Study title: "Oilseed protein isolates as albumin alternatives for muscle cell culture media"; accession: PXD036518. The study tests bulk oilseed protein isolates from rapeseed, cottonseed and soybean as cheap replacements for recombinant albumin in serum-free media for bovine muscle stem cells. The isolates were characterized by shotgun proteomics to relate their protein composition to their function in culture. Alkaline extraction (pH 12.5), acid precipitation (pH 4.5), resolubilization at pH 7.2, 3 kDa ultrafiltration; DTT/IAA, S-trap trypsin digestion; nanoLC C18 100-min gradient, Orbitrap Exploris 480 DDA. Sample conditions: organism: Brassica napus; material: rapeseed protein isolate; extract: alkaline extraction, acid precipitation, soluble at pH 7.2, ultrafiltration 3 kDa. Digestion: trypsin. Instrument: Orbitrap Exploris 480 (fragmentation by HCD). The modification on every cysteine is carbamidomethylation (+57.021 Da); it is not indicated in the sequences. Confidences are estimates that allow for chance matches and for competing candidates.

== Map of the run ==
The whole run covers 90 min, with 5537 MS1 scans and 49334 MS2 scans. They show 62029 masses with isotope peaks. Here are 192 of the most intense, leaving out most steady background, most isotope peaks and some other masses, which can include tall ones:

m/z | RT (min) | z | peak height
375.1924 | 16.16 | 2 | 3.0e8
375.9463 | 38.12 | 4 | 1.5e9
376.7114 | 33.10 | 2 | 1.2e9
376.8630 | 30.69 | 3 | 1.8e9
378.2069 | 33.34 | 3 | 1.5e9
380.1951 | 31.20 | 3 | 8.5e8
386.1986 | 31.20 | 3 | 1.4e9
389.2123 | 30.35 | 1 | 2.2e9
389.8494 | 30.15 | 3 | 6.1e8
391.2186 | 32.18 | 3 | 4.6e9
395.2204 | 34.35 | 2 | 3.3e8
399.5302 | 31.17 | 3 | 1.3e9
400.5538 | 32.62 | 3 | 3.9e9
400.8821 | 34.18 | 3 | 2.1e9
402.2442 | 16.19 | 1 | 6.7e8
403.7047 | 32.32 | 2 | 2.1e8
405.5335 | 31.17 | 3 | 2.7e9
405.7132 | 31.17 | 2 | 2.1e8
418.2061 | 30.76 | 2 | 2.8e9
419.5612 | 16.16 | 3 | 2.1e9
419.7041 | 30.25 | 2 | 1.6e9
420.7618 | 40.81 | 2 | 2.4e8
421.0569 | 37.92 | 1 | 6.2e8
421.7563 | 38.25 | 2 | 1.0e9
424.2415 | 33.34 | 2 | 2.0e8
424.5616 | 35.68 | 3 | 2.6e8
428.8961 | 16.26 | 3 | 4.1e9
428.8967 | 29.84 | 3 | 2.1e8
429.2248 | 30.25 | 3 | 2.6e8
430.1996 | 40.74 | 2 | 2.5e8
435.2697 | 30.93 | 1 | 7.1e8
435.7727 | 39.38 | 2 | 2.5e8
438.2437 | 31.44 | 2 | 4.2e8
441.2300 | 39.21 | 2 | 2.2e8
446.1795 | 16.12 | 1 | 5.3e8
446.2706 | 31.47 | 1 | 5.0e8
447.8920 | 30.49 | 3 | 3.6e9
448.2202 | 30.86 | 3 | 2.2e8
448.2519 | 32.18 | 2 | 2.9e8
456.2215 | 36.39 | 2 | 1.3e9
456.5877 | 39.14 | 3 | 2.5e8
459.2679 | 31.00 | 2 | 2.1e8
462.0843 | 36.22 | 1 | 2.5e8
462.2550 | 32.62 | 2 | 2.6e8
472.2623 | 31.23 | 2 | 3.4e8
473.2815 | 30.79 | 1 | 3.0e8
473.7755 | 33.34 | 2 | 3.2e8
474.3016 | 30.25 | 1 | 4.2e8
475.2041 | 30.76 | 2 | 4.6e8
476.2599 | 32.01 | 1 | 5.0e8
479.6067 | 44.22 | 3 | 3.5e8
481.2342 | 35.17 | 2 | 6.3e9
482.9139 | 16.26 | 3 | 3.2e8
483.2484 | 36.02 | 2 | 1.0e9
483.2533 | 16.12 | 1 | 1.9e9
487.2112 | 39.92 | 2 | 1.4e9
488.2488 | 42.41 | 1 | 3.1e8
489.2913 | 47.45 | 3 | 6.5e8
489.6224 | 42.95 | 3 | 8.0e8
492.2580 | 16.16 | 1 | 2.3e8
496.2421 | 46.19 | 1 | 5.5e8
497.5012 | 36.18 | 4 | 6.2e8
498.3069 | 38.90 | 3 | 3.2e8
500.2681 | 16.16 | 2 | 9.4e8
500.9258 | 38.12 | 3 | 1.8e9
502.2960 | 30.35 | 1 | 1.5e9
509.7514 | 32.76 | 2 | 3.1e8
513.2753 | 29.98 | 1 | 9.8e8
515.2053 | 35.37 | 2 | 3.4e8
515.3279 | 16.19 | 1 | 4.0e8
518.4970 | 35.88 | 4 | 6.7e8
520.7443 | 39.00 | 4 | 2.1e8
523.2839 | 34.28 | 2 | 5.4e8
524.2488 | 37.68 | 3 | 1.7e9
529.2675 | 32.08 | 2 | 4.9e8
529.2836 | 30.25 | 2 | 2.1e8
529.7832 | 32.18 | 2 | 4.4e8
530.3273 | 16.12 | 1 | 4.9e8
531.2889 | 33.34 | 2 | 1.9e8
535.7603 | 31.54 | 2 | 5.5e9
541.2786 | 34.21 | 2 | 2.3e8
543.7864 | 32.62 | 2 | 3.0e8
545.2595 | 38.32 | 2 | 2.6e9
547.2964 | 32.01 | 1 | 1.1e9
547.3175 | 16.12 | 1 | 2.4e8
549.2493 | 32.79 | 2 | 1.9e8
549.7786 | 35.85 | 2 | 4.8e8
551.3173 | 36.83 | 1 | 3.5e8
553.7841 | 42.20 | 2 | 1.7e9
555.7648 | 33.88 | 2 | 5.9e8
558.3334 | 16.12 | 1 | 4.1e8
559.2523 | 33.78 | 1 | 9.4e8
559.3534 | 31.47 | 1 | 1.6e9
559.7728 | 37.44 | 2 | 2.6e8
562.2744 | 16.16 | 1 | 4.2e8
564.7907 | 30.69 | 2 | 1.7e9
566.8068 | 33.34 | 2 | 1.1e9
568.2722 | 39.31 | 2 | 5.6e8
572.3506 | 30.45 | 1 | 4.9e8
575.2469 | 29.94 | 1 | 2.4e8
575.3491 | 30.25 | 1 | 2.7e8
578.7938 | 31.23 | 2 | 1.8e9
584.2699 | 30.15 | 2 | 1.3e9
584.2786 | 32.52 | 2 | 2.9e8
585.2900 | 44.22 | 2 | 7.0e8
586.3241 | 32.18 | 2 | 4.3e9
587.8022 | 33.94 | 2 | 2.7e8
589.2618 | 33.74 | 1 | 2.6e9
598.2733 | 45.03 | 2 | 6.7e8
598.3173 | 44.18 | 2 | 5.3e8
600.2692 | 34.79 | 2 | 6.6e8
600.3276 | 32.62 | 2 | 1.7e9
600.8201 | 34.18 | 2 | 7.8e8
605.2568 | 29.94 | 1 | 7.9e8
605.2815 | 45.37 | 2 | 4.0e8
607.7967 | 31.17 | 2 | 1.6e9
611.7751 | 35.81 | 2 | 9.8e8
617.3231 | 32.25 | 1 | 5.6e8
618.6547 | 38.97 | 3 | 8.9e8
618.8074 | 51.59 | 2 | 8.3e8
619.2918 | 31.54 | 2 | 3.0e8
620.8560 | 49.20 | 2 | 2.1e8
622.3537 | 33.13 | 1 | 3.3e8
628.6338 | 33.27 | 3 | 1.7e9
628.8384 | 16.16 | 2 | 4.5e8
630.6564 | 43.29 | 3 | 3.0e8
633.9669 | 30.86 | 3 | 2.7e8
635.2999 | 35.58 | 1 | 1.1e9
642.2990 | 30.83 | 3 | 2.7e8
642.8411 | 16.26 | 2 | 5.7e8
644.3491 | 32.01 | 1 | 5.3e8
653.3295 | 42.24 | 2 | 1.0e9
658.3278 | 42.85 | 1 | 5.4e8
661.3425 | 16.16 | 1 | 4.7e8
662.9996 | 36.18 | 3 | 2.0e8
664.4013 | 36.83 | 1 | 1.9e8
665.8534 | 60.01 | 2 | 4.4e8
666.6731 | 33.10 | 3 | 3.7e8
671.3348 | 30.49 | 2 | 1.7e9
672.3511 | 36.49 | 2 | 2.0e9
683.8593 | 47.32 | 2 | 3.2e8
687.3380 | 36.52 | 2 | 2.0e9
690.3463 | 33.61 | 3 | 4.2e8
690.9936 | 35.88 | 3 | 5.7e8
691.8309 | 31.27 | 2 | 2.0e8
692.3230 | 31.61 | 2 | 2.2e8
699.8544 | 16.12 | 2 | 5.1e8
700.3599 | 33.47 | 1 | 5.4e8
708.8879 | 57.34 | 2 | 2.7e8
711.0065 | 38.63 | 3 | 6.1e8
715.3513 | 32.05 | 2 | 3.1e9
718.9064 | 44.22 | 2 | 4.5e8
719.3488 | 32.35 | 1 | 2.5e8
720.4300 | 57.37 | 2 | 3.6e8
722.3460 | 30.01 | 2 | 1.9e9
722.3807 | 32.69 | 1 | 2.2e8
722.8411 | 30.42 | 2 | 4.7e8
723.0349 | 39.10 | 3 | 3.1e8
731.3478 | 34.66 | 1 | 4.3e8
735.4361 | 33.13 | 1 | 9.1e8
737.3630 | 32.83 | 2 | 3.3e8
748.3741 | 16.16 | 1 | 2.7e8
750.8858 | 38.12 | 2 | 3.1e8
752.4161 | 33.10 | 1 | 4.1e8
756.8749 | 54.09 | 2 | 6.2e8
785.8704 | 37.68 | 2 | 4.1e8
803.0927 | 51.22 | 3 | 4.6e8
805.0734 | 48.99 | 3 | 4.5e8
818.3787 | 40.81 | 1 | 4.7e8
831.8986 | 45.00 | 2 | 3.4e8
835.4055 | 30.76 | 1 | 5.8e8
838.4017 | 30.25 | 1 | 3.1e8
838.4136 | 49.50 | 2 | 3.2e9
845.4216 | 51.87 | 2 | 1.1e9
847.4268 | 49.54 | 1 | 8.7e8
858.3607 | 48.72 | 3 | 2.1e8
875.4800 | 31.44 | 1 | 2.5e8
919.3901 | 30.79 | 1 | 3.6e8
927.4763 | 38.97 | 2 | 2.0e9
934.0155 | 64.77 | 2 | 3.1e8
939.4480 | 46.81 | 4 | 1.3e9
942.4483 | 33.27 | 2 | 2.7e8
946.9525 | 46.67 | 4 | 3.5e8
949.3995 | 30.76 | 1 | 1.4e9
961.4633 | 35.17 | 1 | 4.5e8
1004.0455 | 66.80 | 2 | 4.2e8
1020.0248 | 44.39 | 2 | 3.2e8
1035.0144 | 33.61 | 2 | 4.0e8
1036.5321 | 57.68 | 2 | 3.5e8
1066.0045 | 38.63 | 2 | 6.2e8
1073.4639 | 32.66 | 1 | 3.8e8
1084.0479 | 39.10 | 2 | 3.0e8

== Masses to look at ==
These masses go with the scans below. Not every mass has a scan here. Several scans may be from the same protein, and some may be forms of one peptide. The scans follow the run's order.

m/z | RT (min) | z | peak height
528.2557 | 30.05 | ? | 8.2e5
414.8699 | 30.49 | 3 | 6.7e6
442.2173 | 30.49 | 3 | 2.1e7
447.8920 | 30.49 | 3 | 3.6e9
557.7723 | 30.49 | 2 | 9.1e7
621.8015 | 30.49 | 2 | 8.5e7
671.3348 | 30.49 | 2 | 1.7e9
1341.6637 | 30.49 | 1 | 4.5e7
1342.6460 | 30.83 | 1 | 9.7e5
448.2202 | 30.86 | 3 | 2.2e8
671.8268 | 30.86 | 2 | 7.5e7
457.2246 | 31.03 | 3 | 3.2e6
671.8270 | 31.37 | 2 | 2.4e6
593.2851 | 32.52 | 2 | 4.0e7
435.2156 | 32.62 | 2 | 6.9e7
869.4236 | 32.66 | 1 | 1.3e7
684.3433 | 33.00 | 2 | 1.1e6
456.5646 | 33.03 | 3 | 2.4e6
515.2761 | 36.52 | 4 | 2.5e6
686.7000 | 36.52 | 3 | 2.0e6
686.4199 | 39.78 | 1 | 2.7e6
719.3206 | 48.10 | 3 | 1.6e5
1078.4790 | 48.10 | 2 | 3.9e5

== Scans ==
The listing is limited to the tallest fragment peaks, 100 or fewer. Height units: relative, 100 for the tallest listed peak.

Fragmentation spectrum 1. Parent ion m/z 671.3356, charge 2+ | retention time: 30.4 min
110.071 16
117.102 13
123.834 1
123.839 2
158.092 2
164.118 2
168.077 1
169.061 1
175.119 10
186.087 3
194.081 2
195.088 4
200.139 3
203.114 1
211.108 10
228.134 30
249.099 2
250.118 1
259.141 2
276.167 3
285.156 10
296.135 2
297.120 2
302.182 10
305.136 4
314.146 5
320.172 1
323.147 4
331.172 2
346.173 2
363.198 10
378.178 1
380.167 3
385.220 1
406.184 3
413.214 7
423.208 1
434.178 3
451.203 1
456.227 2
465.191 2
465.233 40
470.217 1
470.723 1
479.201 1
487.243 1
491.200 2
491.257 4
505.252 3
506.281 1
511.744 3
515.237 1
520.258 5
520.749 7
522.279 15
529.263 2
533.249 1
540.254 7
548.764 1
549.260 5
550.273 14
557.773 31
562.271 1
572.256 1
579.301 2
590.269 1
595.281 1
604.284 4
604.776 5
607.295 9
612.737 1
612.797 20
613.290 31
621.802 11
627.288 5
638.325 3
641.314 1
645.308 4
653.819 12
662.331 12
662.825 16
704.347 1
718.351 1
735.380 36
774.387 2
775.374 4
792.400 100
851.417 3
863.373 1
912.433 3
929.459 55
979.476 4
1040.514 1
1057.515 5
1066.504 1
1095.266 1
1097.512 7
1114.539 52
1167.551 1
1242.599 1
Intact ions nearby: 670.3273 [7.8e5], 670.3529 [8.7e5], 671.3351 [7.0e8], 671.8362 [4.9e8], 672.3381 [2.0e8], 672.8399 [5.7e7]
Candidate: VQGQHGPFQSTR - confident, 99%
Fragment annotation:
* 792.400 = y7
* 929.459 = y8
* 1114.539 = y10
* 465.233 = y8(2+)
* 735.380 = y6
* 557.773 = y10(2+)
* 613.290 = y11-17(2+)
* 228.134 = b2
* 612.797 = y11-18(2+)
* 662.825 = parent-17(2+)
* 110.071 = imm. H
* 522.279 = a5
* 550.273 = b5
* 662.331 = parent-18(2+)
* 621.802 = y11(2+)
* 211.108 = b2-17
* 285.156 = b3
* 175.119 = y1
* 363.198 = y3
* 607.295 = b6
* 413.214 = b4
* 520.749 = y9-17(2+)
* 1097.512 = y10-17
* 520.258 = y9-18(2+)
* 549.260 = y10-17(2+)
* 1057.515 = y9
* 314.146 = QGQ internal
* 195.088 = HG internal
* 323.147 = GQH internal
* 979.476 = b9
* 775.374 = y7-17
* 491.257 = y4
* 912.433 = y8-17
* 276.167 = y2
* 380.167 = GQHG internal
* 186.087 = QG internal
* 851.417 = b8
* 638.325 = y5
* 200.139 = a2
* 158.092 = y1-17
* 774.387 = y7-18
* 346.173 = y3-17
* 529.263 = y9(2+)
* 259.141 = y2-17
* 579.301 = a6
* 456.227 = y8-18(2+)
* 451.203 = QGQH internal
* 1242.599 = y11
* 533.249 = b5-17
* 1167.551 = b11
* 590.269 = b6-17
* 1066.504 = b10
* 718.351 = y6-17
* 704.347 = b7
* 548.764 = y10-18(2+)
* 385.220 = a4

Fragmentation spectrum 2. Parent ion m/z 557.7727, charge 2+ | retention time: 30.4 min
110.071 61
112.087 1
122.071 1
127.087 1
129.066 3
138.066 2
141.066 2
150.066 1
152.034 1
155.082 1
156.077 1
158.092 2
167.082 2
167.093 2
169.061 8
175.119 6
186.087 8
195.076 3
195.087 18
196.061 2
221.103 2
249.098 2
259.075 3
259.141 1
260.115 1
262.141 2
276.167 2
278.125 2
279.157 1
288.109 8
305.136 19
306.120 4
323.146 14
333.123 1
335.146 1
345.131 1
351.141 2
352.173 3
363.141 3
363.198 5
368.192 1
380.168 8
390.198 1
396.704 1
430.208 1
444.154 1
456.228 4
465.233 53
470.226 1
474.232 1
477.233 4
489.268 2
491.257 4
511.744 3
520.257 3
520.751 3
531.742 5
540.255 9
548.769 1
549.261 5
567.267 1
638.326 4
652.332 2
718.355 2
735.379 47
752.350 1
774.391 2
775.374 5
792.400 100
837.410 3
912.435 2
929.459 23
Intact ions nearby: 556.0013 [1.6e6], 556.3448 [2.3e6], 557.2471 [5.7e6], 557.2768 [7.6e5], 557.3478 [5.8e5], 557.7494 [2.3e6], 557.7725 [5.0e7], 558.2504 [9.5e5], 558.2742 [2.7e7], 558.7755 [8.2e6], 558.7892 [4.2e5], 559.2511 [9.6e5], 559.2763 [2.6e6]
Compared with scan 1, the neutral mass is about 227.13 Da lighter. The two peak together, so the shorter may have broken off the longer in the ion source. Recurring here: scan 1's y2, y3, y4, y5, y6, y7, y8 and y8(2+). Shifted by that mass: that scan's b4 to 186.087 (b2 here), b5 to 323.146 (b3 here), b6 to 380.168 (b4 here), b9 to 752.350 (b7 here).
Candidate: GQHGPFQSTR - confident, 99%
Fragment annotation:
* 792.400 = y7
* 110.071 = imm. H
* 465.233 = y8(2+)
* 735.379 = y6
* 929.459 = y8
* 305.136 = b3-18
* 195.087 = HG internal
* 323.146 = b3
* 186.087 = b2
* 380.168 = b4
* 169.061 = b2-17
* 175.119 = y1
* 775.374 = y7-17
* 363.198 = y3
* 549.261 = parent-17(2+)
* 306.120 = b3-17
* 491.257 = y4
* 456.228 = y8-18(2+)
* 638.326 = y5
* 363.141 = b4-17
* 520.751 = y9-17(2+)
* 520.257 = y9-18(2+)
* 352.173 = a4
* 276.167 = y2
* 774.391 = y7-18
* 167.093 = HG-28 internal
* 718.355 = y6-17
* 912.435 = y8-17
* 158.092 = a2
* 259.141 = y2-17
* 396.704 = y7(2+)
* 430.208 = GPFQ internal
* 112.087 = imm. R-17
* 155.082 = GP internal
* 127.087 = GP-28 internal
* 548.769 = parent-18(2+)
* 368.192 = y6(2+)
* 474.232 = y4-17
* 752.350 = b7

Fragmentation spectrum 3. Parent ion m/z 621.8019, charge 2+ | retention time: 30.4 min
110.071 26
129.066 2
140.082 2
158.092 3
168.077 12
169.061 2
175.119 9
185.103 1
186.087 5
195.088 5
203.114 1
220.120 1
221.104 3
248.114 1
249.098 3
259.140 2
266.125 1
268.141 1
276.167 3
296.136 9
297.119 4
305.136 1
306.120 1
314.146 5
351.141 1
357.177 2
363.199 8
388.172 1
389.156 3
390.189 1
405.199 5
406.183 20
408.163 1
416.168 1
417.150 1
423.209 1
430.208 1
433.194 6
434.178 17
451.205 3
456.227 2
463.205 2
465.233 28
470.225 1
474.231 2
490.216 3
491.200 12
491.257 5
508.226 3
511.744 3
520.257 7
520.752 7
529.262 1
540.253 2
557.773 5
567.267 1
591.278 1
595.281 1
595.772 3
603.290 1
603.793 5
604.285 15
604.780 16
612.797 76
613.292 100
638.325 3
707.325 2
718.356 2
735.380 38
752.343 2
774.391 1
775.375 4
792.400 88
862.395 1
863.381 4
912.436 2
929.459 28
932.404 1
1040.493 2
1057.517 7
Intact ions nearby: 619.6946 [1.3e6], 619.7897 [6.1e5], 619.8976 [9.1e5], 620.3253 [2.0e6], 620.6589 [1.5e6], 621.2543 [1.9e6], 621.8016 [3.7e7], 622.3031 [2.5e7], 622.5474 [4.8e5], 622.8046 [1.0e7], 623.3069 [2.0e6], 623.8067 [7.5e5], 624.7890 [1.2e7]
Compared with scan 1, the neutral mass is about 99.07 Da lighter. The two peak together, so the shorter may have broken off the longer in the ion source. Shared peaks include scan 1's y5, y6, y7, y8, y8(2+), y9, y9(2+) and y10(2+). Moved by the same mass: scan 1's b3 to 186.087 (b2 here), b4 to 314.146 (b3 here), b5 to 451.205 (b4 here), b6 to 508.226 (b5 here), b8 to 752.343 (b7 here).
Candidate: QGQHGPFQSTR - confident, 99%
Fragment annotation:
* 613.292 = parent-17(2+)
* 792.400 = y7
* 612.797 = parent-18(2+)
* 735.380 = y6
* 465.233 = y8(2+)
* 929.459 = y8
* 110.071 = imm. H
* 434.178 = b4-17
* 491.200 = b5-17
* 168.077 = b2-18
* 175.119 = y1
* 296.136 = b3-18
* 363.199 = y3
* 520.752 = y9-17(2+)
* 1057.517 = y9
* 520.257 = y9-18(2+)
* 433.194 = b4-18
* 557.773 = y10(2+)
* 491.257 = y4
* 186.087 = b2
* 314.146 = b3
* 195.088 = HG internal
* 775.375 = y7-17
* 297.119 = b3-17
* 863.381 = b8-17
* 508.226 = b5
* 638.325 = y5
* 490.216 = b5-18
* 276.167 = y2
* 158.092 = a2
* 451.205 = b4
* 718.356 = y6-17
* 169.061 = b2-17
* 259.140 = y2-17
* 456.227 = y8-18(2+)
* 1040.493 = y9-17
* 474.231 = y4-17
* 912.436 = y8-17
* 752.343 = b7
* 774.391 = y7-18
* 423.209 = a4
* 862.395 = b8-18
* 529.262 = y9(2+)
* 266.125 = QH internal
* 430.208 = GPFQ internal

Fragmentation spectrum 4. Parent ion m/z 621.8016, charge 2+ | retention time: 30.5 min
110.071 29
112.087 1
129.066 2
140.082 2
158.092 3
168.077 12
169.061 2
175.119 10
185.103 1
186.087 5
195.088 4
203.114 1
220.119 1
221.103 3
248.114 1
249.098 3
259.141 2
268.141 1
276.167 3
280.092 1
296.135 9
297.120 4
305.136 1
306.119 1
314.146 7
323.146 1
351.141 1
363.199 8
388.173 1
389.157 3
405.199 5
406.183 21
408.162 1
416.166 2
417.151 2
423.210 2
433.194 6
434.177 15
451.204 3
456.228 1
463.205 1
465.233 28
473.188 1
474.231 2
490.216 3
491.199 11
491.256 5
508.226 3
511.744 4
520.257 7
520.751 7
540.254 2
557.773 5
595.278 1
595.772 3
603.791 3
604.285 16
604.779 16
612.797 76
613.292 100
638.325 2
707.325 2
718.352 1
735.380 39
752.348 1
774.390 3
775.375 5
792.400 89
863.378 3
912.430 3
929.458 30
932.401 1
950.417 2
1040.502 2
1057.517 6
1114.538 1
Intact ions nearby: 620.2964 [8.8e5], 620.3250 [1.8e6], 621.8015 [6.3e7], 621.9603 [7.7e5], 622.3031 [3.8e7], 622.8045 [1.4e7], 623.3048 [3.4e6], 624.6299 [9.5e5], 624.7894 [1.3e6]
Same precursor as scan 3 and at about the same time. Shared peaks include that scan's y4, y5, y6, y7, y8, y8(2+), y9 and y10(2+).
Candidate: QGQHGPFQSTR - confident, 99%
Fragment annotation:
* 613.292 = parent-17(2+)
* 792.400 = y7
* 612.797 = parent-18(2+)
* 735.380 = y6
* 929.458 = y8
* 110.071 = imm. H
* 465.233 = y8(2+)
* 434.177 = b4-17
* 168.077 = b2-18
* 491.199 = b5-17
* 175.119 = y1
* 296.135 = b3-18
* 363.199 = y3
* 314.146 = b3
* 520.751 = y9-17(2+)
* 520.257 = y9-18(2+)
* 1057.517 = y9
* 433.194 = b4-18
* 491.256 = y4
* 557.773 = y10(2+)
* 186.087 = b2
* 775.375 = y7-17
* 195.088 = HG internal
* 297.120 = b3-17
* 508.226 = b5
* 863.378 = b8-17
* 451.204 = b4
* 490.216 = b5-18
* 276.167 = y2
* 158.092 = a2
* 774.390 = y7-18
* 912.430 = y8-17
* 638.325 = y5
* 169.061 = b2-17
* 474.231 = y4-17
* 423.210 = a4
* 950.417 = b9-17
* 259.141 = y2-17
* 323.146 = GQH internal
* 752.348 = b7
* 1114.538 = y10
* 718.352 = y6-17
* 112.087 = imm. R-17
* 456.228 = y8-18(2+)

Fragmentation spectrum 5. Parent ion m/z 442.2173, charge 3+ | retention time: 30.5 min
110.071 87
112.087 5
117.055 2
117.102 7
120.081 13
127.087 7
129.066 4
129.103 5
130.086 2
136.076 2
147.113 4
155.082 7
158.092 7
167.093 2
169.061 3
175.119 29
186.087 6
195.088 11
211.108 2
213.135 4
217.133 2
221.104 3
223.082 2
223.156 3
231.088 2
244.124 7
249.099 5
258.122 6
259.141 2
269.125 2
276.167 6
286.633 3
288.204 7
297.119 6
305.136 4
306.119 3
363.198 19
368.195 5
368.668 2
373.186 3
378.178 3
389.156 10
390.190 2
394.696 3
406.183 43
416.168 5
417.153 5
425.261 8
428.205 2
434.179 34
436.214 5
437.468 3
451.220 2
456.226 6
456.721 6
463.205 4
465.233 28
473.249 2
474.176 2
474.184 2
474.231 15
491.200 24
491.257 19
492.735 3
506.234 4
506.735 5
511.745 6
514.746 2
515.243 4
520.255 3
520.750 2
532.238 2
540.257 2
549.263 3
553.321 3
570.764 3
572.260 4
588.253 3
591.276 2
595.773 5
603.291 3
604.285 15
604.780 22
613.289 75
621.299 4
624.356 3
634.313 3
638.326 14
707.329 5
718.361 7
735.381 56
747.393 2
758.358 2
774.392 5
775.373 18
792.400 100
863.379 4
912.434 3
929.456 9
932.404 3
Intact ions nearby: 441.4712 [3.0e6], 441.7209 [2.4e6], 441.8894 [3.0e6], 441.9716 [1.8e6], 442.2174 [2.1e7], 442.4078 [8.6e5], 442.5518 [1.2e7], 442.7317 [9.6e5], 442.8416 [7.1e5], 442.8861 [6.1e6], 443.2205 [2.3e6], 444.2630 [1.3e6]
Relative to scan 1, the neutral mass is about 17.03 Da lighter. Recurring here: that scan's y2, y3, y4, y5, y6, y7, y8 and y8(2+). Shifted by that mass, divided by the ion's charge: scan 1's y9(2+) to 520.750, y10(2+) to 549.263, y11(2+) to 613.289.
Candidate: VQGQ[Ammonia-loss]HGPFQSTR - leaning, 70%
Fragment annotation:
* 792.400 = y7
* 110.071 = imm. H
* 613.289 = y11(2+)
* 735.381 = y6
* 434.179 = QGQ[Ammonia-loss]H internal
* 175.119 = y1
* 465.233 = y8(2+)
* 604.780 = y11-17(2+)
* 491.257 = y4
* 363.198 = y3
* 775.373 = y7-17
* 474.231 = y4-17
* 604.285 = y11-18(2+)
* 638.326 = y5
* 120.081 = imm. F
* 195.088 = HG internal
* 929.456 = y8
* 158.092 = y1-17
* 155.082 = GP internal
* 127.087 = GP-28 internal
* 456.721 = y8-17(2+)
* 186.087 = QG internal
* 258.122 = b5-18(2+)
* 276.167 = y2
* 297.119 = QGQ[Ammonia-loss] internal
* 456.226 = y8-18(2+)
* 511.745 = y9-18(2+)
* 249.099 = Q[Ammonia-loss]H internal
* 774.392 = y7-18
* 368.195 = y6(2+)
* 112.087 = imm. R-17
* 436.214 = parent-18(3+)
* 572.260 = b6-18
* 621.299 = y5-17
* 286.633 = b6-18(2+)
* 221.104 = Q[Ammonia-loss]H-28 internal
* 549.263 = y10(2+)
* 378.178 = b4-18
* 169.061 = GQ[Ammonia-loss] internal
* 912.434 = y8-17
* 306.119 = GQ[Ammonia-loss]H internal
* 373.186 = PFQ internal
* 167.093 = HG-28 internal
* 520.750 = y9(2+)
* 540.257 = y10-18(2+)
* 211.108 = b2-17
* 259.141 = y2-17
* 473.249 = y4-18

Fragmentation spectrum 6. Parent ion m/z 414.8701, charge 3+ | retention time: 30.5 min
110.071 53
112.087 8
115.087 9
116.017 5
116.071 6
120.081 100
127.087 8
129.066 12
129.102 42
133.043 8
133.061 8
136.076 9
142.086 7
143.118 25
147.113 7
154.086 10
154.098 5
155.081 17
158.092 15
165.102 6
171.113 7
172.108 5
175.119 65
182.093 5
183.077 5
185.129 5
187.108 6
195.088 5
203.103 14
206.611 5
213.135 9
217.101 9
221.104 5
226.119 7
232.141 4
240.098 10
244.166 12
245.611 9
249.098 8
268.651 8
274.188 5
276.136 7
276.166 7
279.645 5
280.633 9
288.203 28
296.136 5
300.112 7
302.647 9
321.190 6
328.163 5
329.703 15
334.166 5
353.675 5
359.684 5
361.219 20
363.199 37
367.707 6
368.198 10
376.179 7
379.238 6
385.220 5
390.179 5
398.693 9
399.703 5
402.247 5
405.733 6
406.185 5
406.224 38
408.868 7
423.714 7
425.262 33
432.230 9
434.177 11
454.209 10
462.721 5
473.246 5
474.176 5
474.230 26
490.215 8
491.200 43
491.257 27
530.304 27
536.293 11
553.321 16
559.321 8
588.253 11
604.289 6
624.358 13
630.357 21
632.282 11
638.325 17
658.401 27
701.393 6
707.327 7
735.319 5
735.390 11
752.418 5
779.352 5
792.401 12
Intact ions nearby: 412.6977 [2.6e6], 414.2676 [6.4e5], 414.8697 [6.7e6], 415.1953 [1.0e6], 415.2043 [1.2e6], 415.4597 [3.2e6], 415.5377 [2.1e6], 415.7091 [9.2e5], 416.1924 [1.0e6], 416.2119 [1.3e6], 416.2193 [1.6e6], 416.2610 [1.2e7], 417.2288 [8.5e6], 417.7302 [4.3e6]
The same neutral mass as scan 4, at another charge and at about the same time. Shared peaks include that scan's y1, y2, y3, y4, y5 and y7.
Candidate: QGQHGPFQSTR - confident, 99%
Fragment annotation:
* 120.081 = imm. F
* 175.119 = y1
* 110.071 = imm. H
* 491.200 = b5-17
* 363.199 = y3
* 491.257 = y4
* 474.230 = y4-17
* 638.325 = y5
* 158.092 = a2
* 792.401 = y7
* 434.177 = b4-17
* 588.253 = b6-17
* 245.611 = b5-18(2+)
* 217.101 = b4-18(2+)
* 490.215 = b5-18
* 112.087 = imm. R-17
* 276.166 = y2
* 408.868 = parent-18(3+)
* 735.319 = b7-17
* 473.246 = y4-18
* 296.136 = b3-18

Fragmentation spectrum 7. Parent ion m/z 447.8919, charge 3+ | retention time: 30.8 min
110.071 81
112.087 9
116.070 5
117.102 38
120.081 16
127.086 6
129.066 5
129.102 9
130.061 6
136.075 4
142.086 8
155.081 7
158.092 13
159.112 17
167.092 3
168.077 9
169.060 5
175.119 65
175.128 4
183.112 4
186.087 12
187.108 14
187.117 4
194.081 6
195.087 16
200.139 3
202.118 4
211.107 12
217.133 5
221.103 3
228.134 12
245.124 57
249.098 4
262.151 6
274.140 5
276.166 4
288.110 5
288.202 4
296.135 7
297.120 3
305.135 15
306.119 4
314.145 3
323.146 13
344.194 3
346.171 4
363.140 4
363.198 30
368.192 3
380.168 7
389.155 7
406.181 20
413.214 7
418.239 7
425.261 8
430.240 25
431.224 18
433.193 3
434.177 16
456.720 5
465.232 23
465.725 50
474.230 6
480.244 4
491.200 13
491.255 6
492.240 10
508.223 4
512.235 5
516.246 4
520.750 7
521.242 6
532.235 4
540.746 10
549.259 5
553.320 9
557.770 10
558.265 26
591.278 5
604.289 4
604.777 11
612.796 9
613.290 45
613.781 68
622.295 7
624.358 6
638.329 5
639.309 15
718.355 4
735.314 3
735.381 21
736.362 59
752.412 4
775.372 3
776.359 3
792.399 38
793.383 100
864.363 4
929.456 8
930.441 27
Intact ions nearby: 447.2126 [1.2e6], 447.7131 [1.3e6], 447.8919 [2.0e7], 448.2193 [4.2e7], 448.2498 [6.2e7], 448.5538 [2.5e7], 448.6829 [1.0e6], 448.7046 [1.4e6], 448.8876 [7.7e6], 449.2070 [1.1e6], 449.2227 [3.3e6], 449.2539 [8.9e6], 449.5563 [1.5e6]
The same neutral mass as scan 1, in a different charge state and at about the same time. Recurring here: that scan's y3, y4, y5, y6, y7, y8, y8(2+) and y10(2+).
Candidate: VQGQHGPFQSTR - confident, 99%
Fragment annotation:
* 110.071 = imm. H
* 175.119 = y1
* 613.290 = y11-17(2+)
* 792.399 = y7
* 363.198 = y3
* 465.232 = y8(2+)
* 735.381 = y6
* 120.081 = imm. F
* 158.092 = y1-17
* 323.146 = GQH internal
* 228.134 = b2
* 211.107 = b2-17
* 557.770 = y10(2+)
* 112.087 = imm. R-17
* 612.796 = y11-18(2+)
* 929.456 = y8
* 380.168 = GQHG internal
* 520.750 = y9-17(2+)
* 413.214 = b4
* 474.230 = y4-17
* 491.255 = y4
* 456.720 = y8-17(2+)
* 638.329 = y5
* 549.259 = y10-17(2+)
* 276.166 = y2
* 718.355 = y6-17
* 346.171 = y3-17
* 368.192 = y6(2+)
* 314.145 = QGQ internal
* 200.139 = a2
* 775.372 = y7-17

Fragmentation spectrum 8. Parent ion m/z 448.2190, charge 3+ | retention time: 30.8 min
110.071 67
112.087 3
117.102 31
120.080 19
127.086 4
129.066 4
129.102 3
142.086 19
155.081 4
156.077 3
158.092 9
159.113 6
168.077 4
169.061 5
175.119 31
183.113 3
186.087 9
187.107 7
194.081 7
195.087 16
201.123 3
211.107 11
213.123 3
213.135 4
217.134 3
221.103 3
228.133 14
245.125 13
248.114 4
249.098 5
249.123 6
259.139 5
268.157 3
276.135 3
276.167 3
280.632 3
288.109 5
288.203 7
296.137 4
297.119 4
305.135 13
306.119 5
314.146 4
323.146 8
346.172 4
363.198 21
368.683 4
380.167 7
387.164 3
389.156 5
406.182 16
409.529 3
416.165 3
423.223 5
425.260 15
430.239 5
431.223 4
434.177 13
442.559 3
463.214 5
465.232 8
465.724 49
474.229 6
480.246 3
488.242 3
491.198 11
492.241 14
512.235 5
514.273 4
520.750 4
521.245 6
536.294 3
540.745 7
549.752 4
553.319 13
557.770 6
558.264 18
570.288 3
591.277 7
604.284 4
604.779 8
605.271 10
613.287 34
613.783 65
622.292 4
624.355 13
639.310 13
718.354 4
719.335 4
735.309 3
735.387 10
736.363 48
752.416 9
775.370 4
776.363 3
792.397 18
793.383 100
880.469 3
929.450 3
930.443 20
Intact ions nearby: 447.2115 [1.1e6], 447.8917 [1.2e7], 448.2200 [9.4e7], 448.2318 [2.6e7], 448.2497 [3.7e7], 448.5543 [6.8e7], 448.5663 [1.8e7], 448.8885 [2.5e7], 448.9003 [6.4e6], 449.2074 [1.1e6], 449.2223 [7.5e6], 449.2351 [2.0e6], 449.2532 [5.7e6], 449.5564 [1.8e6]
Against scan 1, this peptide measures about 0.98 Da heavier. The peaks in common include that scan's b2, y1, y2 and y3. Moved by the same mass: that scan's y4 to 492.241, y5 to 639.310, y6 to 736.363, y7 to 793.383, y8 to 930.443.
Candidate: VQGQHGPFQ[Deamidated]STR - confident, 99%
Fragment annotation:
* 793.383 = y7
* 110.071 = imm. H
* 613.783 = y11-17(2+)
* 465.724 = y8(2+)
* 736.363 = y6
* 613.287 = y11-18(2+)
* 175.119 = y1
* 363.198 = y3
* 930.443 = y8
* 120.080 = imm. F
* 558.264 = y10(2+)
* 195.087 = HG internal
* 492.241 = y4
* 228.133 = b2
* 639.310 = y5
* 211.107 = b2-17
* 158.092 = y1-17
* 186.087 = QG internal
* 323.146 = GQH internal
* 380.167 = GQHG internal
* 521.245 = y9-17(2+)
* 474.229 = y4-18
* 259.139 = y2-17
* 155.081 = GP internal
* 622.292 = y11(2+)
* 719.335 = y6-17
* 127.086 = GP-28 internal
* 775.370 = y7-18
* 346.172 = y3-17
* 520.750 = y9-18(2+)
* 368.683 = y6(2+)
* 314.146 = QGQ internal
* 718.354 = y6-18
* 549.752 = y10-17(2+)
* 776.363 = y7-17
* 276.167 = y2
* 112.087 = imm. R-17

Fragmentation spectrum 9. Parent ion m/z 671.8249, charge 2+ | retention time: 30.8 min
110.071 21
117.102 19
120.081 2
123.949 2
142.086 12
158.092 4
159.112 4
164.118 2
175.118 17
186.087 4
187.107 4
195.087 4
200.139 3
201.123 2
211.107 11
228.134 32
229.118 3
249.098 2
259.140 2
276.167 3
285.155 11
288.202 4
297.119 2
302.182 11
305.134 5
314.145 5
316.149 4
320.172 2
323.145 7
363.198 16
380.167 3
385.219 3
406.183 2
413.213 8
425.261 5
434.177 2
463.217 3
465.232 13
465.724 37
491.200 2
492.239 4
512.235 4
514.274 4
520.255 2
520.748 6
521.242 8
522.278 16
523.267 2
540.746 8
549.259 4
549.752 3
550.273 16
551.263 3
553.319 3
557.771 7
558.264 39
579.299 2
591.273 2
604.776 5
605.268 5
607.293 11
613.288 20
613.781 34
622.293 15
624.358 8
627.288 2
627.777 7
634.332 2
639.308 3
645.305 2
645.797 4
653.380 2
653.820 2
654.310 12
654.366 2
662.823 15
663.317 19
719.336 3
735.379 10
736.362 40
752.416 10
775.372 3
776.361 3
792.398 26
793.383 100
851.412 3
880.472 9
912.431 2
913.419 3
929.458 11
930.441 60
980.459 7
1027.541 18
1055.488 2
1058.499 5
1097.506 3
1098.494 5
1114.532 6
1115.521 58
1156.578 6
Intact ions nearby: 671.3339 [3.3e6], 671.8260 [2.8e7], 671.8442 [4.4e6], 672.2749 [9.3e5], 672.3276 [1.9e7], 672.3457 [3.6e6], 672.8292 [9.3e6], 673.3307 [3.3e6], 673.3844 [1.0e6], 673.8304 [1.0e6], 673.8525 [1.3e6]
The same neutral mass as scan 8, at another charge and at about the same time. The peaks in common include that scan's y4, y5, y6, y7, y8, y8(2+), y10(2+) and y11(2+).
Candidate: VQGQHGPFQ[Deamidated]STR - confident, 99%
Fragment annotation:
* 793.383 = y7
* 930.441 = y8
* 1115.521 = y10
* 736.362 = y6
* 558.264 = y10(2+)
* 465.724 = y8(2+)
* 613.781 = y11-17(2+)
* 228.134 = b2
* 110.071 = imm. H
* 613.288 = y11-18(2+)
* 663.317 = parent-17(2+)
* 175.118 = y1
* 522.278 = a5
* 363.198 = y3
* 550.273 = b5
* 662.823 = parent-18(2+)
* 622.293 = y11(2+)
* 285.155 = b3
* 211.107 = b2-17
* 607.293 = b6
* 521.242 = y9-17(2+)
* 413.213 = b4
* 980.459 = b9
* 323.145 = GQH internal
* 520.748 = y9-18(2+)
* 1098.494 = y10-17
* 314.145 = QGQ internal
* 1058.499 = y9
* 492.239 = y4
* 195.087 = HG internal
* 549.259 = y10-18(2+)
* 158.092 = y1-17
* 186.087 = QG internal
* 775.372 = y7-18
* 851.412 = b8
* 380.167 = GQHG internal
* 719.336 = y6-17
* 200.139 = a2
* 276.167 = y2
* 639.308 = y5
* 776.361 = y7-17
* 913.419 = y8-17
* 549.752 = y10-17(2+)
* 385.219 = a4
* 1097.506 = y10-18
* 579.299 = a6
* 912.431 = y8-18
* 120.081 = imm. F
* 259.140 = y2-17

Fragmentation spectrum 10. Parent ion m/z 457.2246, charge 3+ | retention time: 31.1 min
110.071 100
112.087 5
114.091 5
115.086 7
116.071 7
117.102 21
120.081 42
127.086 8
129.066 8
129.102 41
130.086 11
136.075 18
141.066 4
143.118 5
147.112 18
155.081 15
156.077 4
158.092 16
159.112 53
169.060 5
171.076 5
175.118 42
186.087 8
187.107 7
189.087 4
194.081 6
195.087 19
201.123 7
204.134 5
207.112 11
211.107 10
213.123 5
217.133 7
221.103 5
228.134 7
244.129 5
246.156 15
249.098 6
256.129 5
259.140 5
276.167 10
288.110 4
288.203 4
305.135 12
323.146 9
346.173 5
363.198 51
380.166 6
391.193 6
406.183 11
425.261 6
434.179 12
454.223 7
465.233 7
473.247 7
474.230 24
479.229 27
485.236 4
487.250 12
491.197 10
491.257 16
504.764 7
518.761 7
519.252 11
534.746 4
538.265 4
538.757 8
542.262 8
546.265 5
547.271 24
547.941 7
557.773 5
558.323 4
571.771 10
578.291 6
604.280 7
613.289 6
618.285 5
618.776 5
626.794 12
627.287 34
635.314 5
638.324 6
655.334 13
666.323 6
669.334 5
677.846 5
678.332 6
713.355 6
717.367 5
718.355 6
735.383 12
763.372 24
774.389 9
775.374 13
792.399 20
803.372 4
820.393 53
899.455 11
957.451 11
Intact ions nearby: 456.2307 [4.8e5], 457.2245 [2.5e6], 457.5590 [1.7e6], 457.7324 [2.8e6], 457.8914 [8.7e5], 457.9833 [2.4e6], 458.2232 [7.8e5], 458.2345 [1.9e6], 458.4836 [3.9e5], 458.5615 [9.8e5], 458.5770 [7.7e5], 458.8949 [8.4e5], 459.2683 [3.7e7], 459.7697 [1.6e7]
Compared with scan 1, this peptide measures about 28.00 Da heavier. Recurring here: scan 1's y2, y3, y4, y5, y6, y7, y8(2+) and y10(2+). Shifted by that mass: scan 1's b2 to 256.129.
Candidate: [Formyl]-VQGQHGPFQSTR - leaning, 75%
Fragment annotation:
* 110.071 = imm. H
* 363.198 = y3
* 175.118 = y1
* 120.081 = imm. F
* 474.230 = y4-17
* 792.399 = y7
* 491.257 = y4
* 158.092 = y1-17
* 775.374 = y7-17
* 735.383 = y6
* 276.167 = y2
* 774.389 = y7-18
* 323.146 = GQH internal
* 228.134 = a2
* 473.247 = y4-18
* 465.233 = y8(2+)
* 718.355 = y6-17
* 638.324 = y5
* 613.289 = y11-17(2+)
* 380.166 = GQHG internal
* 717.367 = y6-18
* 112.087 = imm. R-17
* 346.173 = y3-17
* 259.140 = y2-17
* 557.773 = y10(2+)
* 256.129 = b2

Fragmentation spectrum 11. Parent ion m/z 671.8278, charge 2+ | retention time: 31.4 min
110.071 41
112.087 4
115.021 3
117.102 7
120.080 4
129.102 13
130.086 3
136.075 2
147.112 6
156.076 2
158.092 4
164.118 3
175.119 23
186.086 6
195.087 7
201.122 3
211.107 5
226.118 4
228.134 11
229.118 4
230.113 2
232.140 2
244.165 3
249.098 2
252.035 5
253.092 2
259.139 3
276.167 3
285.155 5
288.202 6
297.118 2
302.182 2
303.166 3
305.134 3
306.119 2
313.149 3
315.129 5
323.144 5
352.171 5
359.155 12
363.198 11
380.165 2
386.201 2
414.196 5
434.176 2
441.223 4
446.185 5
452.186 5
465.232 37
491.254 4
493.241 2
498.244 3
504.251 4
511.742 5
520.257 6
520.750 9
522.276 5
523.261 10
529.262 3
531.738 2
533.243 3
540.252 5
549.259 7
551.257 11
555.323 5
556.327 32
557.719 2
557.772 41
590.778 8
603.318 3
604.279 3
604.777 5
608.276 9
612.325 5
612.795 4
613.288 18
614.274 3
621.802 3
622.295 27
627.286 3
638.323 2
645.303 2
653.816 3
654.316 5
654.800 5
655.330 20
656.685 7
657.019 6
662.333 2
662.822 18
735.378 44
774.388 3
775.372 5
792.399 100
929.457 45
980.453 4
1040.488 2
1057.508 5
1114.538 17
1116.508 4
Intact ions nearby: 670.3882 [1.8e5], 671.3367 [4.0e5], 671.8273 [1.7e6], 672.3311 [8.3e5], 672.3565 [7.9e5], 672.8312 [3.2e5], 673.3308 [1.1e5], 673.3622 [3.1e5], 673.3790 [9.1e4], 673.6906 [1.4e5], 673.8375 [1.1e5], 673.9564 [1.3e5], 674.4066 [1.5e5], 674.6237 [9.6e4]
Same precursor as scan 9. A modification may sit on another residue here, which would move the fragments between the two sites. Shared peaks include scan 9's b9, y1, y2, y3 and y11(2+).
Candidate: VQ[Deamidated]GQHGPFQSTR - confident, 99%
Fragment annotation:
* 792.399 = y7
* 929.457 = y8
* 735.378 = y6
* 557.772 = y10(2+)
* 110.071 = imm. H
* 465.232 = y8(2+)
* 622.295 = y11(2+)
* 175.119 = y1
* 662.822 = parent-18(2+)
* 613.288 = y11-18(2+)
* 1114.538 = y10
* 363.198 = y3
* 551.257 = b5
* 523.261 = a5
* 608.276 = b6
* 520.750 = y9-17(2+)
* 549.259 = y10-17(2+)
* 195.087 = HG internal
* 186.086 = GQ internal
* 520.257 = y9-18(2+)
* 775.372 = y7-17
* 1057.508 = y9
* 414.196 = b4
* 315.129 = Q[Deamidated]GQ internal
* 323.144 = GQH internal
* 211.107 = b2-18
* 452.186 = Q[Deamidated]GQH internal
* 491.254 = y4
* 158.092 = y1-17
* 980.453 = b9
* 229.118 = b2
* 120.080 = imm. F
* 112.087 = imm. R-17
* 533.243 = b5-18
* 276.167 = y2
* 774.388 = y7-18
* 529.262 = y9(2+)
* 259.139 = y2-17
* 201.122 = a2
* 1040.488 = y9-17
* 638.323 = y5
* 386.201 = a4
* 380.165 = GQHG internal

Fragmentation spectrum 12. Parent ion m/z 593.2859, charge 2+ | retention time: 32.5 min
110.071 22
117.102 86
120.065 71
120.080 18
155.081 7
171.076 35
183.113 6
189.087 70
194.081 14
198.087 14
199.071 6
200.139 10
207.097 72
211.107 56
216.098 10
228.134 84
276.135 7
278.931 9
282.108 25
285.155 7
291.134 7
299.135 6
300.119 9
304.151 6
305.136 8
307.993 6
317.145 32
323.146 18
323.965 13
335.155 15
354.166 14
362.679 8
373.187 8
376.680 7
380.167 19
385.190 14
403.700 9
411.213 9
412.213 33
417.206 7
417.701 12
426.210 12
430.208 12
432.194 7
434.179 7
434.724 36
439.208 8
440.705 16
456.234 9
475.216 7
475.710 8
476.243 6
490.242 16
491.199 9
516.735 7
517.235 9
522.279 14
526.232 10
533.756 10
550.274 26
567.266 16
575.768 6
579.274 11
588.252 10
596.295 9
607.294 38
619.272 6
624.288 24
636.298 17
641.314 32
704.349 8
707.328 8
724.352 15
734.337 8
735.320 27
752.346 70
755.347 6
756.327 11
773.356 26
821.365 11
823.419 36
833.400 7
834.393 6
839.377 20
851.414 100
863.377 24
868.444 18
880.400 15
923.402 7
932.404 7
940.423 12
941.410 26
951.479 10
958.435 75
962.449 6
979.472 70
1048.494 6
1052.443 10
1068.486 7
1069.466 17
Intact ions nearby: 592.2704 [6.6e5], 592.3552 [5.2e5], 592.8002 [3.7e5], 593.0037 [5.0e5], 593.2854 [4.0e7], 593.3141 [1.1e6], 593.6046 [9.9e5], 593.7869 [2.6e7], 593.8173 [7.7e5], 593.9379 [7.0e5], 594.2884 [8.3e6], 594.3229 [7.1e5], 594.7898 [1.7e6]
Relative to scan 7, the neutral mass is about 156.10 Da lighter. Shared peaks include scan 7's b2. Shifted by that mass: scan 7's y2 to 120.065 (y1 here), y3 to 207.097 (y2 here), y4 to 335.155 (y3 here), y6 to 579.274 (y5 here), y7 to 636.298 (y6 here).
Candidate: VQGQHGPFQST - confident, 99%
Fragment annotation:
* 851.414 = b8
* 228.134 = b2
* 958.435 = y9
* 207.097 = y2
* 120.065 = y1
* 189.087 = y2-18
* 979.472 = b9
* 211.107 = b2-17
* 607.294 = b6
* 823.419 = a8
* 317.145 = y3-18
* 941.410 = y9-17
* 550.274 = b5
* 773.356 = y7
* 110.071 = imm. H
* 380.167 = GQHG internal
* 120.080 = imm. F
* 323.146 = GQH internal
* 1069.466 = y10-17
* 636.298 = y6
* 490.242 = b9(2+)
* 335.155 = y3
* 522.279 = a5
* 198.087 = QS-18 internal
* 426.210 = b8(2+)
* 940.423 = y9-18
* 430.208 = GPFQ internal
* 417.701 = b8-17(2+)
* 756.327 = y7-17
* 579.274 = y5
* 951.479 = a9
* 200.139 = a2
* 533.756 = b10(2+)
* 216.098 = QS internal
* 704.349 = b7
* 373.187 = PFQ internal
* 439.208 = HGPF internal
* 276.135 = FQ internal
* 285.155 = b3
* 417.206 = b8-18(2+)
* 155.081 = GP internal
* 1068.486 = y10-18
* 833.400 = b8-18
* 304.151 = b6(2+)
* 962.449 = b9-17
* 619.272 = y6-17
* 834.393 = b8-17
* 755.347 = y7-18
* 1048.494 = b10-18

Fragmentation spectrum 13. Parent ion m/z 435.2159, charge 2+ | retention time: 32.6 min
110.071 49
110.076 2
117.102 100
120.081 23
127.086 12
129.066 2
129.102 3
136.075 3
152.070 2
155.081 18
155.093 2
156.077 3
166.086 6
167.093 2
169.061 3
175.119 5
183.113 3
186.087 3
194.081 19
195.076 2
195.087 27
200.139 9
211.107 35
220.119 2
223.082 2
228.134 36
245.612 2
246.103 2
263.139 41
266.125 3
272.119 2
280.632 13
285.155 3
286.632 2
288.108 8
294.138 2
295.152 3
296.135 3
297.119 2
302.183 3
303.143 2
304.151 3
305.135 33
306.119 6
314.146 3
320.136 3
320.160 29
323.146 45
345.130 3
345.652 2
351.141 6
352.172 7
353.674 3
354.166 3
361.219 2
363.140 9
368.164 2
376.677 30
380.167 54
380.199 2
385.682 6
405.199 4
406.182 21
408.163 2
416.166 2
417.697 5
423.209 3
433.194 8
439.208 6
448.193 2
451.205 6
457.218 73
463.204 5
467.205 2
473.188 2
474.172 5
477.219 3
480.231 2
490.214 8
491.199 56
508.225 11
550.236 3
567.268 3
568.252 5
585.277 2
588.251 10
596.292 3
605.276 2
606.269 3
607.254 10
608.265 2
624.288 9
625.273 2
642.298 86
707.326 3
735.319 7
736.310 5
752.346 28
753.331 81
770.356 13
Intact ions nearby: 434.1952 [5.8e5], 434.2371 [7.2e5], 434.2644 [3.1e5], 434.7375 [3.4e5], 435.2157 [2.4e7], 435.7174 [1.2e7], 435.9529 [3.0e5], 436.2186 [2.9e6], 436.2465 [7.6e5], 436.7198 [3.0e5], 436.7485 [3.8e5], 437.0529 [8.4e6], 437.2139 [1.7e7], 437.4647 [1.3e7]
Against scan 12, this peptide measures about 316.14 Da lighter. Recurring here: that scan's b2, b3 and b6(2+). Shifted by that mass: scan 12's y5 to 263.139 (y2 here), y6 to 320.160 (y3 here), y7 to 457.218 (y4 here), y9 to 642.298 (y6 here).
Candidate: VQGQHGPF - confident, 99%
Fragment annotation:
* 642.298 = y6
* 753.331 = y7-17
* 457.218 = y4
* 380.167 = GQHG internal
* 110.071 = imm. H
* 323.146 = GQH internal
* 263.139 = y2
* 228.134 = b2
* 211.107 = b2-17
* 320.160 = y3
* 195.087 = HG internal
* 120.081 = imm. F
* 155.081 = GP internal
* 770.356 = y7
* 127.086 = GP-28 internal
* 200.139 = a2
* 166.086 = y1
* 451.205 = QGQH internal
* 439.208 = y4-18
* 385.682 = y7(2+)
* 568.252 = y5-17
* 186.087 = QG internal
* 314.146 = QGQ internal
* 266.125 = QH internal
* 304.151 = b6(2+)
* 285.155 = b3
* 625.273 = y6-17
* 167.093 = HG-28 internal
* 585.277 = y5

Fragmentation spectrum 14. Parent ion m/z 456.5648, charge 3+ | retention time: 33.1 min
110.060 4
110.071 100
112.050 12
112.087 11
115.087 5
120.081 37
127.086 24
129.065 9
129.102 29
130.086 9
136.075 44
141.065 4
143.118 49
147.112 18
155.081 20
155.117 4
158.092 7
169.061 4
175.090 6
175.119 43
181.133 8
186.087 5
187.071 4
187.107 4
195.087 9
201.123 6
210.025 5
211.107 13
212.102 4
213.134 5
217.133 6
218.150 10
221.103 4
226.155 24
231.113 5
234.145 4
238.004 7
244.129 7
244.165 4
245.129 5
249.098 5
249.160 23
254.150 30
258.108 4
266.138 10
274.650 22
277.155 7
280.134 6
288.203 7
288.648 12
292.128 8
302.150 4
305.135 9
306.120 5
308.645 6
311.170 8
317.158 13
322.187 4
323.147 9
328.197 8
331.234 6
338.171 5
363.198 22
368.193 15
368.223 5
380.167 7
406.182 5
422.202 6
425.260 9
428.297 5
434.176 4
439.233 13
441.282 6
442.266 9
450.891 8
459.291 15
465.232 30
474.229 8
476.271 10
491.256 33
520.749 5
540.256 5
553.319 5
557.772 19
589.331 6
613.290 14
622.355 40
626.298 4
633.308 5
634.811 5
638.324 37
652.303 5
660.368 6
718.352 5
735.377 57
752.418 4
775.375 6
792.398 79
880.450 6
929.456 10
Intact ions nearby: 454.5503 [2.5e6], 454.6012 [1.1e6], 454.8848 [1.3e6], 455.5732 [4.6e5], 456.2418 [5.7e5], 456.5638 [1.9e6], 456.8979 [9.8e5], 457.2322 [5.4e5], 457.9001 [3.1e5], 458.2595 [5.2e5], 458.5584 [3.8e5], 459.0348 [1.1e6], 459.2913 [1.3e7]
Compared with scan 1, the neutral mass is about 26.02 Da heavier. Recurring here: scan 1's y3, y4, y5, y6, y7, y8, y8(2+) and y10(2+). Shifted by that mass: that scan's b2 to 254.150, b3 to 311.170, b4 to 439.233, b6 to 633.308.
Candidate: [Delta:H(2)C(2)]-VQGQHGPFQSTR - fairly confident, 85%
Fragment annotation:
* 110.071 = imm. H
* 792.398 = y7
* 735.377 = y6
* 175.119 = y1
* 120.081 = imm. F
* 638.324 = y5
* 491.256 = y4
* 254.150 = b2
* 465.232 = y8(2+)
* 127.086 = GP-28 internal
* 226.155 = a2
* 363.198 = y3
* 155.081 = GP internal
* 557.772 = y10(2+)
* 368.193 = y6(2+)
* 613.290 = y11-17(2+)
* 317.158 = b6(2+)
* 439.233 = b4
* 288.648 = b5(2+)
* 112.087 = imm. R-17
* 929.456 = y8
* 323.147 = GQH internal
* 195.087 = HG internal
* 450.891 = parent-17(3+)
* 311.170 = b3
* 474.229 = y4-17
* 158.092 = y1-17
* 380.167 = GQHG internal
* 308.645 = b6-17(2+)
* 217.133 = PF-28 internal
* 280.134 = b5-17(2+)
* 422.202 = b4-17
* 775.375 = y7-17
* 186.087 = QG internal
* 718.352 = y6-17
* 245.129 = PF internal
* 520.749 = y9-17(2+)
* 633.308 = b6
* 302.150 = GPF internal

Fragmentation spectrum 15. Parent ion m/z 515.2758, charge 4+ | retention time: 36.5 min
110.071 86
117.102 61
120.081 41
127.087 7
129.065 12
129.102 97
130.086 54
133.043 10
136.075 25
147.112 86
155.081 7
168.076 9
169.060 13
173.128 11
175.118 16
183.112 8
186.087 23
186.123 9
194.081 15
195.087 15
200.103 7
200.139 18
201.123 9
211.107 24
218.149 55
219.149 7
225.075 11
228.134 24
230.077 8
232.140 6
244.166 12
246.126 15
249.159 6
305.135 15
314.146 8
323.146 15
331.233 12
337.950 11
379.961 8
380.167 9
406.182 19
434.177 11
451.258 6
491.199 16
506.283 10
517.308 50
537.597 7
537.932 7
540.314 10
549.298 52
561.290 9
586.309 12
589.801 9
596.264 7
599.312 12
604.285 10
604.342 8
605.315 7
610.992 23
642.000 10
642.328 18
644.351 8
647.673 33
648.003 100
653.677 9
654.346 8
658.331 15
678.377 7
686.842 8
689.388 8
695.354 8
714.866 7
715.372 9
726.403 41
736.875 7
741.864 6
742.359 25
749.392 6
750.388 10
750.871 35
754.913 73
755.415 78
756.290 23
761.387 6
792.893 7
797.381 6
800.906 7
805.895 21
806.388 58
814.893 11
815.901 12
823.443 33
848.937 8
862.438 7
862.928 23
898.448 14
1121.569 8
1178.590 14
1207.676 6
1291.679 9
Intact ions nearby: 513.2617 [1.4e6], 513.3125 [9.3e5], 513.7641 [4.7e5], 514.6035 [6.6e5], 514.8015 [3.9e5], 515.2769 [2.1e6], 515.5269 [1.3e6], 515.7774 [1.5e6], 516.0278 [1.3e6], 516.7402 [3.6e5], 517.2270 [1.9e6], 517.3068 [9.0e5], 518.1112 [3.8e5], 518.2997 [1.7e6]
Relative to scan 1, this peptide measures about 716.42 Da heavier. Shared peaks include that scan's b2. Moved by the same mass, divided by the ion's charge: that scan's y4 to 1207.676 (y10 here), y8(2+) to 823.443 (y14(2+) here).
Candidate: VQGQHGPFQSTRIYQIAK - confident, 99%
Fragment annotation:
* 129.102 = y1-18
* 147.112 = y1
* 110.071 = imm. H
* 755.415 = y13(2+)+i
* 754.913 = y13(2+)
* 218.149 = y2
* 130.086 = y1-17
* 549.298 = y14(3+)
* 726.403 = y12(2+)
* 120.081 = imm. F
* 823.443 = y14(2+)
* 136.075 = imm. Y
* 211.107 = b2-17
* 228.134 = b2
* 610.992 = y16(3+)
* 200.139 = a2
* 323.146 = GQH internal
* 331.233 = y3
* 540.314 = y9(2+)
* 653.677 = y17(3+)
* 201.123 = y2-17
* 380.167 = GQHG internal
* 314.146 = QGQ internal
* 604.342 = y10(2+)
* 1207.676 = y10

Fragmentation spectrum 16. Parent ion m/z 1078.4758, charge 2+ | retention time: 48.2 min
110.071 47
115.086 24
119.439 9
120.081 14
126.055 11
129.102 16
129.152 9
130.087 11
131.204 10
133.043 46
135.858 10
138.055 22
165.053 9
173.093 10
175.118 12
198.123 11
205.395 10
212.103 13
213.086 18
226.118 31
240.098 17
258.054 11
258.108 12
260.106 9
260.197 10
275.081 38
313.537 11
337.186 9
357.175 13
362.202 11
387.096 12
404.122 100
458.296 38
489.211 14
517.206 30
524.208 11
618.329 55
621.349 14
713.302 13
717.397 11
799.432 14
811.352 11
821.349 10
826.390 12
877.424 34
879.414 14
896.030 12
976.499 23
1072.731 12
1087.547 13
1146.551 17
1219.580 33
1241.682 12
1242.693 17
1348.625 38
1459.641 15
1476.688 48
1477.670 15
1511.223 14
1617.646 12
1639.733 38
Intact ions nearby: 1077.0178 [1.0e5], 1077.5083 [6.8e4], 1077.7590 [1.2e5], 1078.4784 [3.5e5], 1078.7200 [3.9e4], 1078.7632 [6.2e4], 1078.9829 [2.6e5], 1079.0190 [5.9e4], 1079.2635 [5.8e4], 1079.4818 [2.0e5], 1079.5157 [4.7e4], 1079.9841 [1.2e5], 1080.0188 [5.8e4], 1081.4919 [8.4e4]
Candidate: CNELYQEDQVCVCPTLK - confident, 99%
Fragment annotation:
* 404.122 = b3
* 618.329 = y5
* 1476.688 = y12
* 133.043 = a1
* 275.081 = b2
* 458.296 = y4
* 1348.625 = y11
* 1639.733 = y13
* 877.424 = y7
* 1219.580 = y10
* 517.206 = b4
* 976.499 = y8
* 240.098 = QE-18 internal
* 129.102 = y1-18
* 1459.641 = y12-17
* 489.211 = a4
* 357.175 = NEL internal
* 258.108 = QE internal
* 387.096 = b3-17
* 717.397 = y6
* 258.054 = b2-17
* 130.087 = y1-17
* 260.197 = y2
* 260.106 = VC internal

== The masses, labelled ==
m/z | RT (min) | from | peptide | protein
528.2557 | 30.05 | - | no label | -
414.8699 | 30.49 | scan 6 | QGQHGPFQSTR | Napin-1A (P24565)
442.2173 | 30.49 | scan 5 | VQGQ[Ammonia-loss]HGPFQSTR (uncertain) | Napin-1A (P24565), if the peptide is right
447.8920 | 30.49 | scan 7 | VQGQHGPFQSTR | Napin-1A (P24565)
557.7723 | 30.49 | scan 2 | GQHGPFQSTR | Napin-1A (P24565)
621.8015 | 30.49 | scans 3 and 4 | QGQHGPFQSTR | Napin-1A (P24565)
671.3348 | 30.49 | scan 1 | VQGQHGPFQSTR | Napin-1A (P24565)
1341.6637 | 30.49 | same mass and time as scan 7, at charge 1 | VQGQHGPFQSTR | Napin-1A (P24565)
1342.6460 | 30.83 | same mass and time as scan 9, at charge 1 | VQGQHGPFQ[Deamidated]STR | Napin-1A (P24565)
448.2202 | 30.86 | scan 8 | VQGQHGPFQ[Deamidated]STR | Napin-1A (P24565)
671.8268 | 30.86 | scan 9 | VQGQHGPFQ[Deamidated]STR | Napin-1A (P24565)
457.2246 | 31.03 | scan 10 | [Formyl]-VQGQHGPFQSTR (uncertain) | Napin-1A (P24565), if the peptide is right
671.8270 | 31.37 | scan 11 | VQ[Deamidated]GQHGPFQSTR | Napin-1A (P24565)
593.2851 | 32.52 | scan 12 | VQGQHGPFQST | Napin-1A (P24565)
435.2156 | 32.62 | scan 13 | VQGQHGPF | Napin-1A (P24565)
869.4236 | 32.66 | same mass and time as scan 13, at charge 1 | VQGQHGPF | Napin-1A (P24565)
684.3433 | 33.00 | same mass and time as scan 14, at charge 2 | [Delta:H(2)C(2)]-VQGQHGPFQSTR | Napin-1A (P24565)
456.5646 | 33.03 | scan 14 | [Delta:H(2)C(2)]-VQGQHGPFQSTR | Napin-1A (P24565)
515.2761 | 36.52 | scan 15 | VQGQHGPFQSTRIYQIAK | Napin-1A (P24565)
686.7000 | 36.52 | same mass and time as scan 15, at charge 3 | VQGQHGPFQSTRIYQIAK | Napin-1A (P24565)
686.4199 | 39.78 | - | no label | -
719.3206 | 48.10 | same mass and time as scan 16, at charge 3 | CNELYQEDQVCVCPTLK | Napin-1A (P24565)
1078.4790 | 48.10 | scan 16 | CNELYQEDQVCVCPTLK | Napin-1A (P24565)

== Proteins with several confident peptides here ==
- Scans 1, 2, 3, 4, 6, 7, 8, 9, 11, 12, 13, 14, 15 and 16: 7 peptides of Napin-1A (P24565). These scans cover residues 46-62 and 70-87 of its 110 residues. Scans 5 and 10 may belong here too.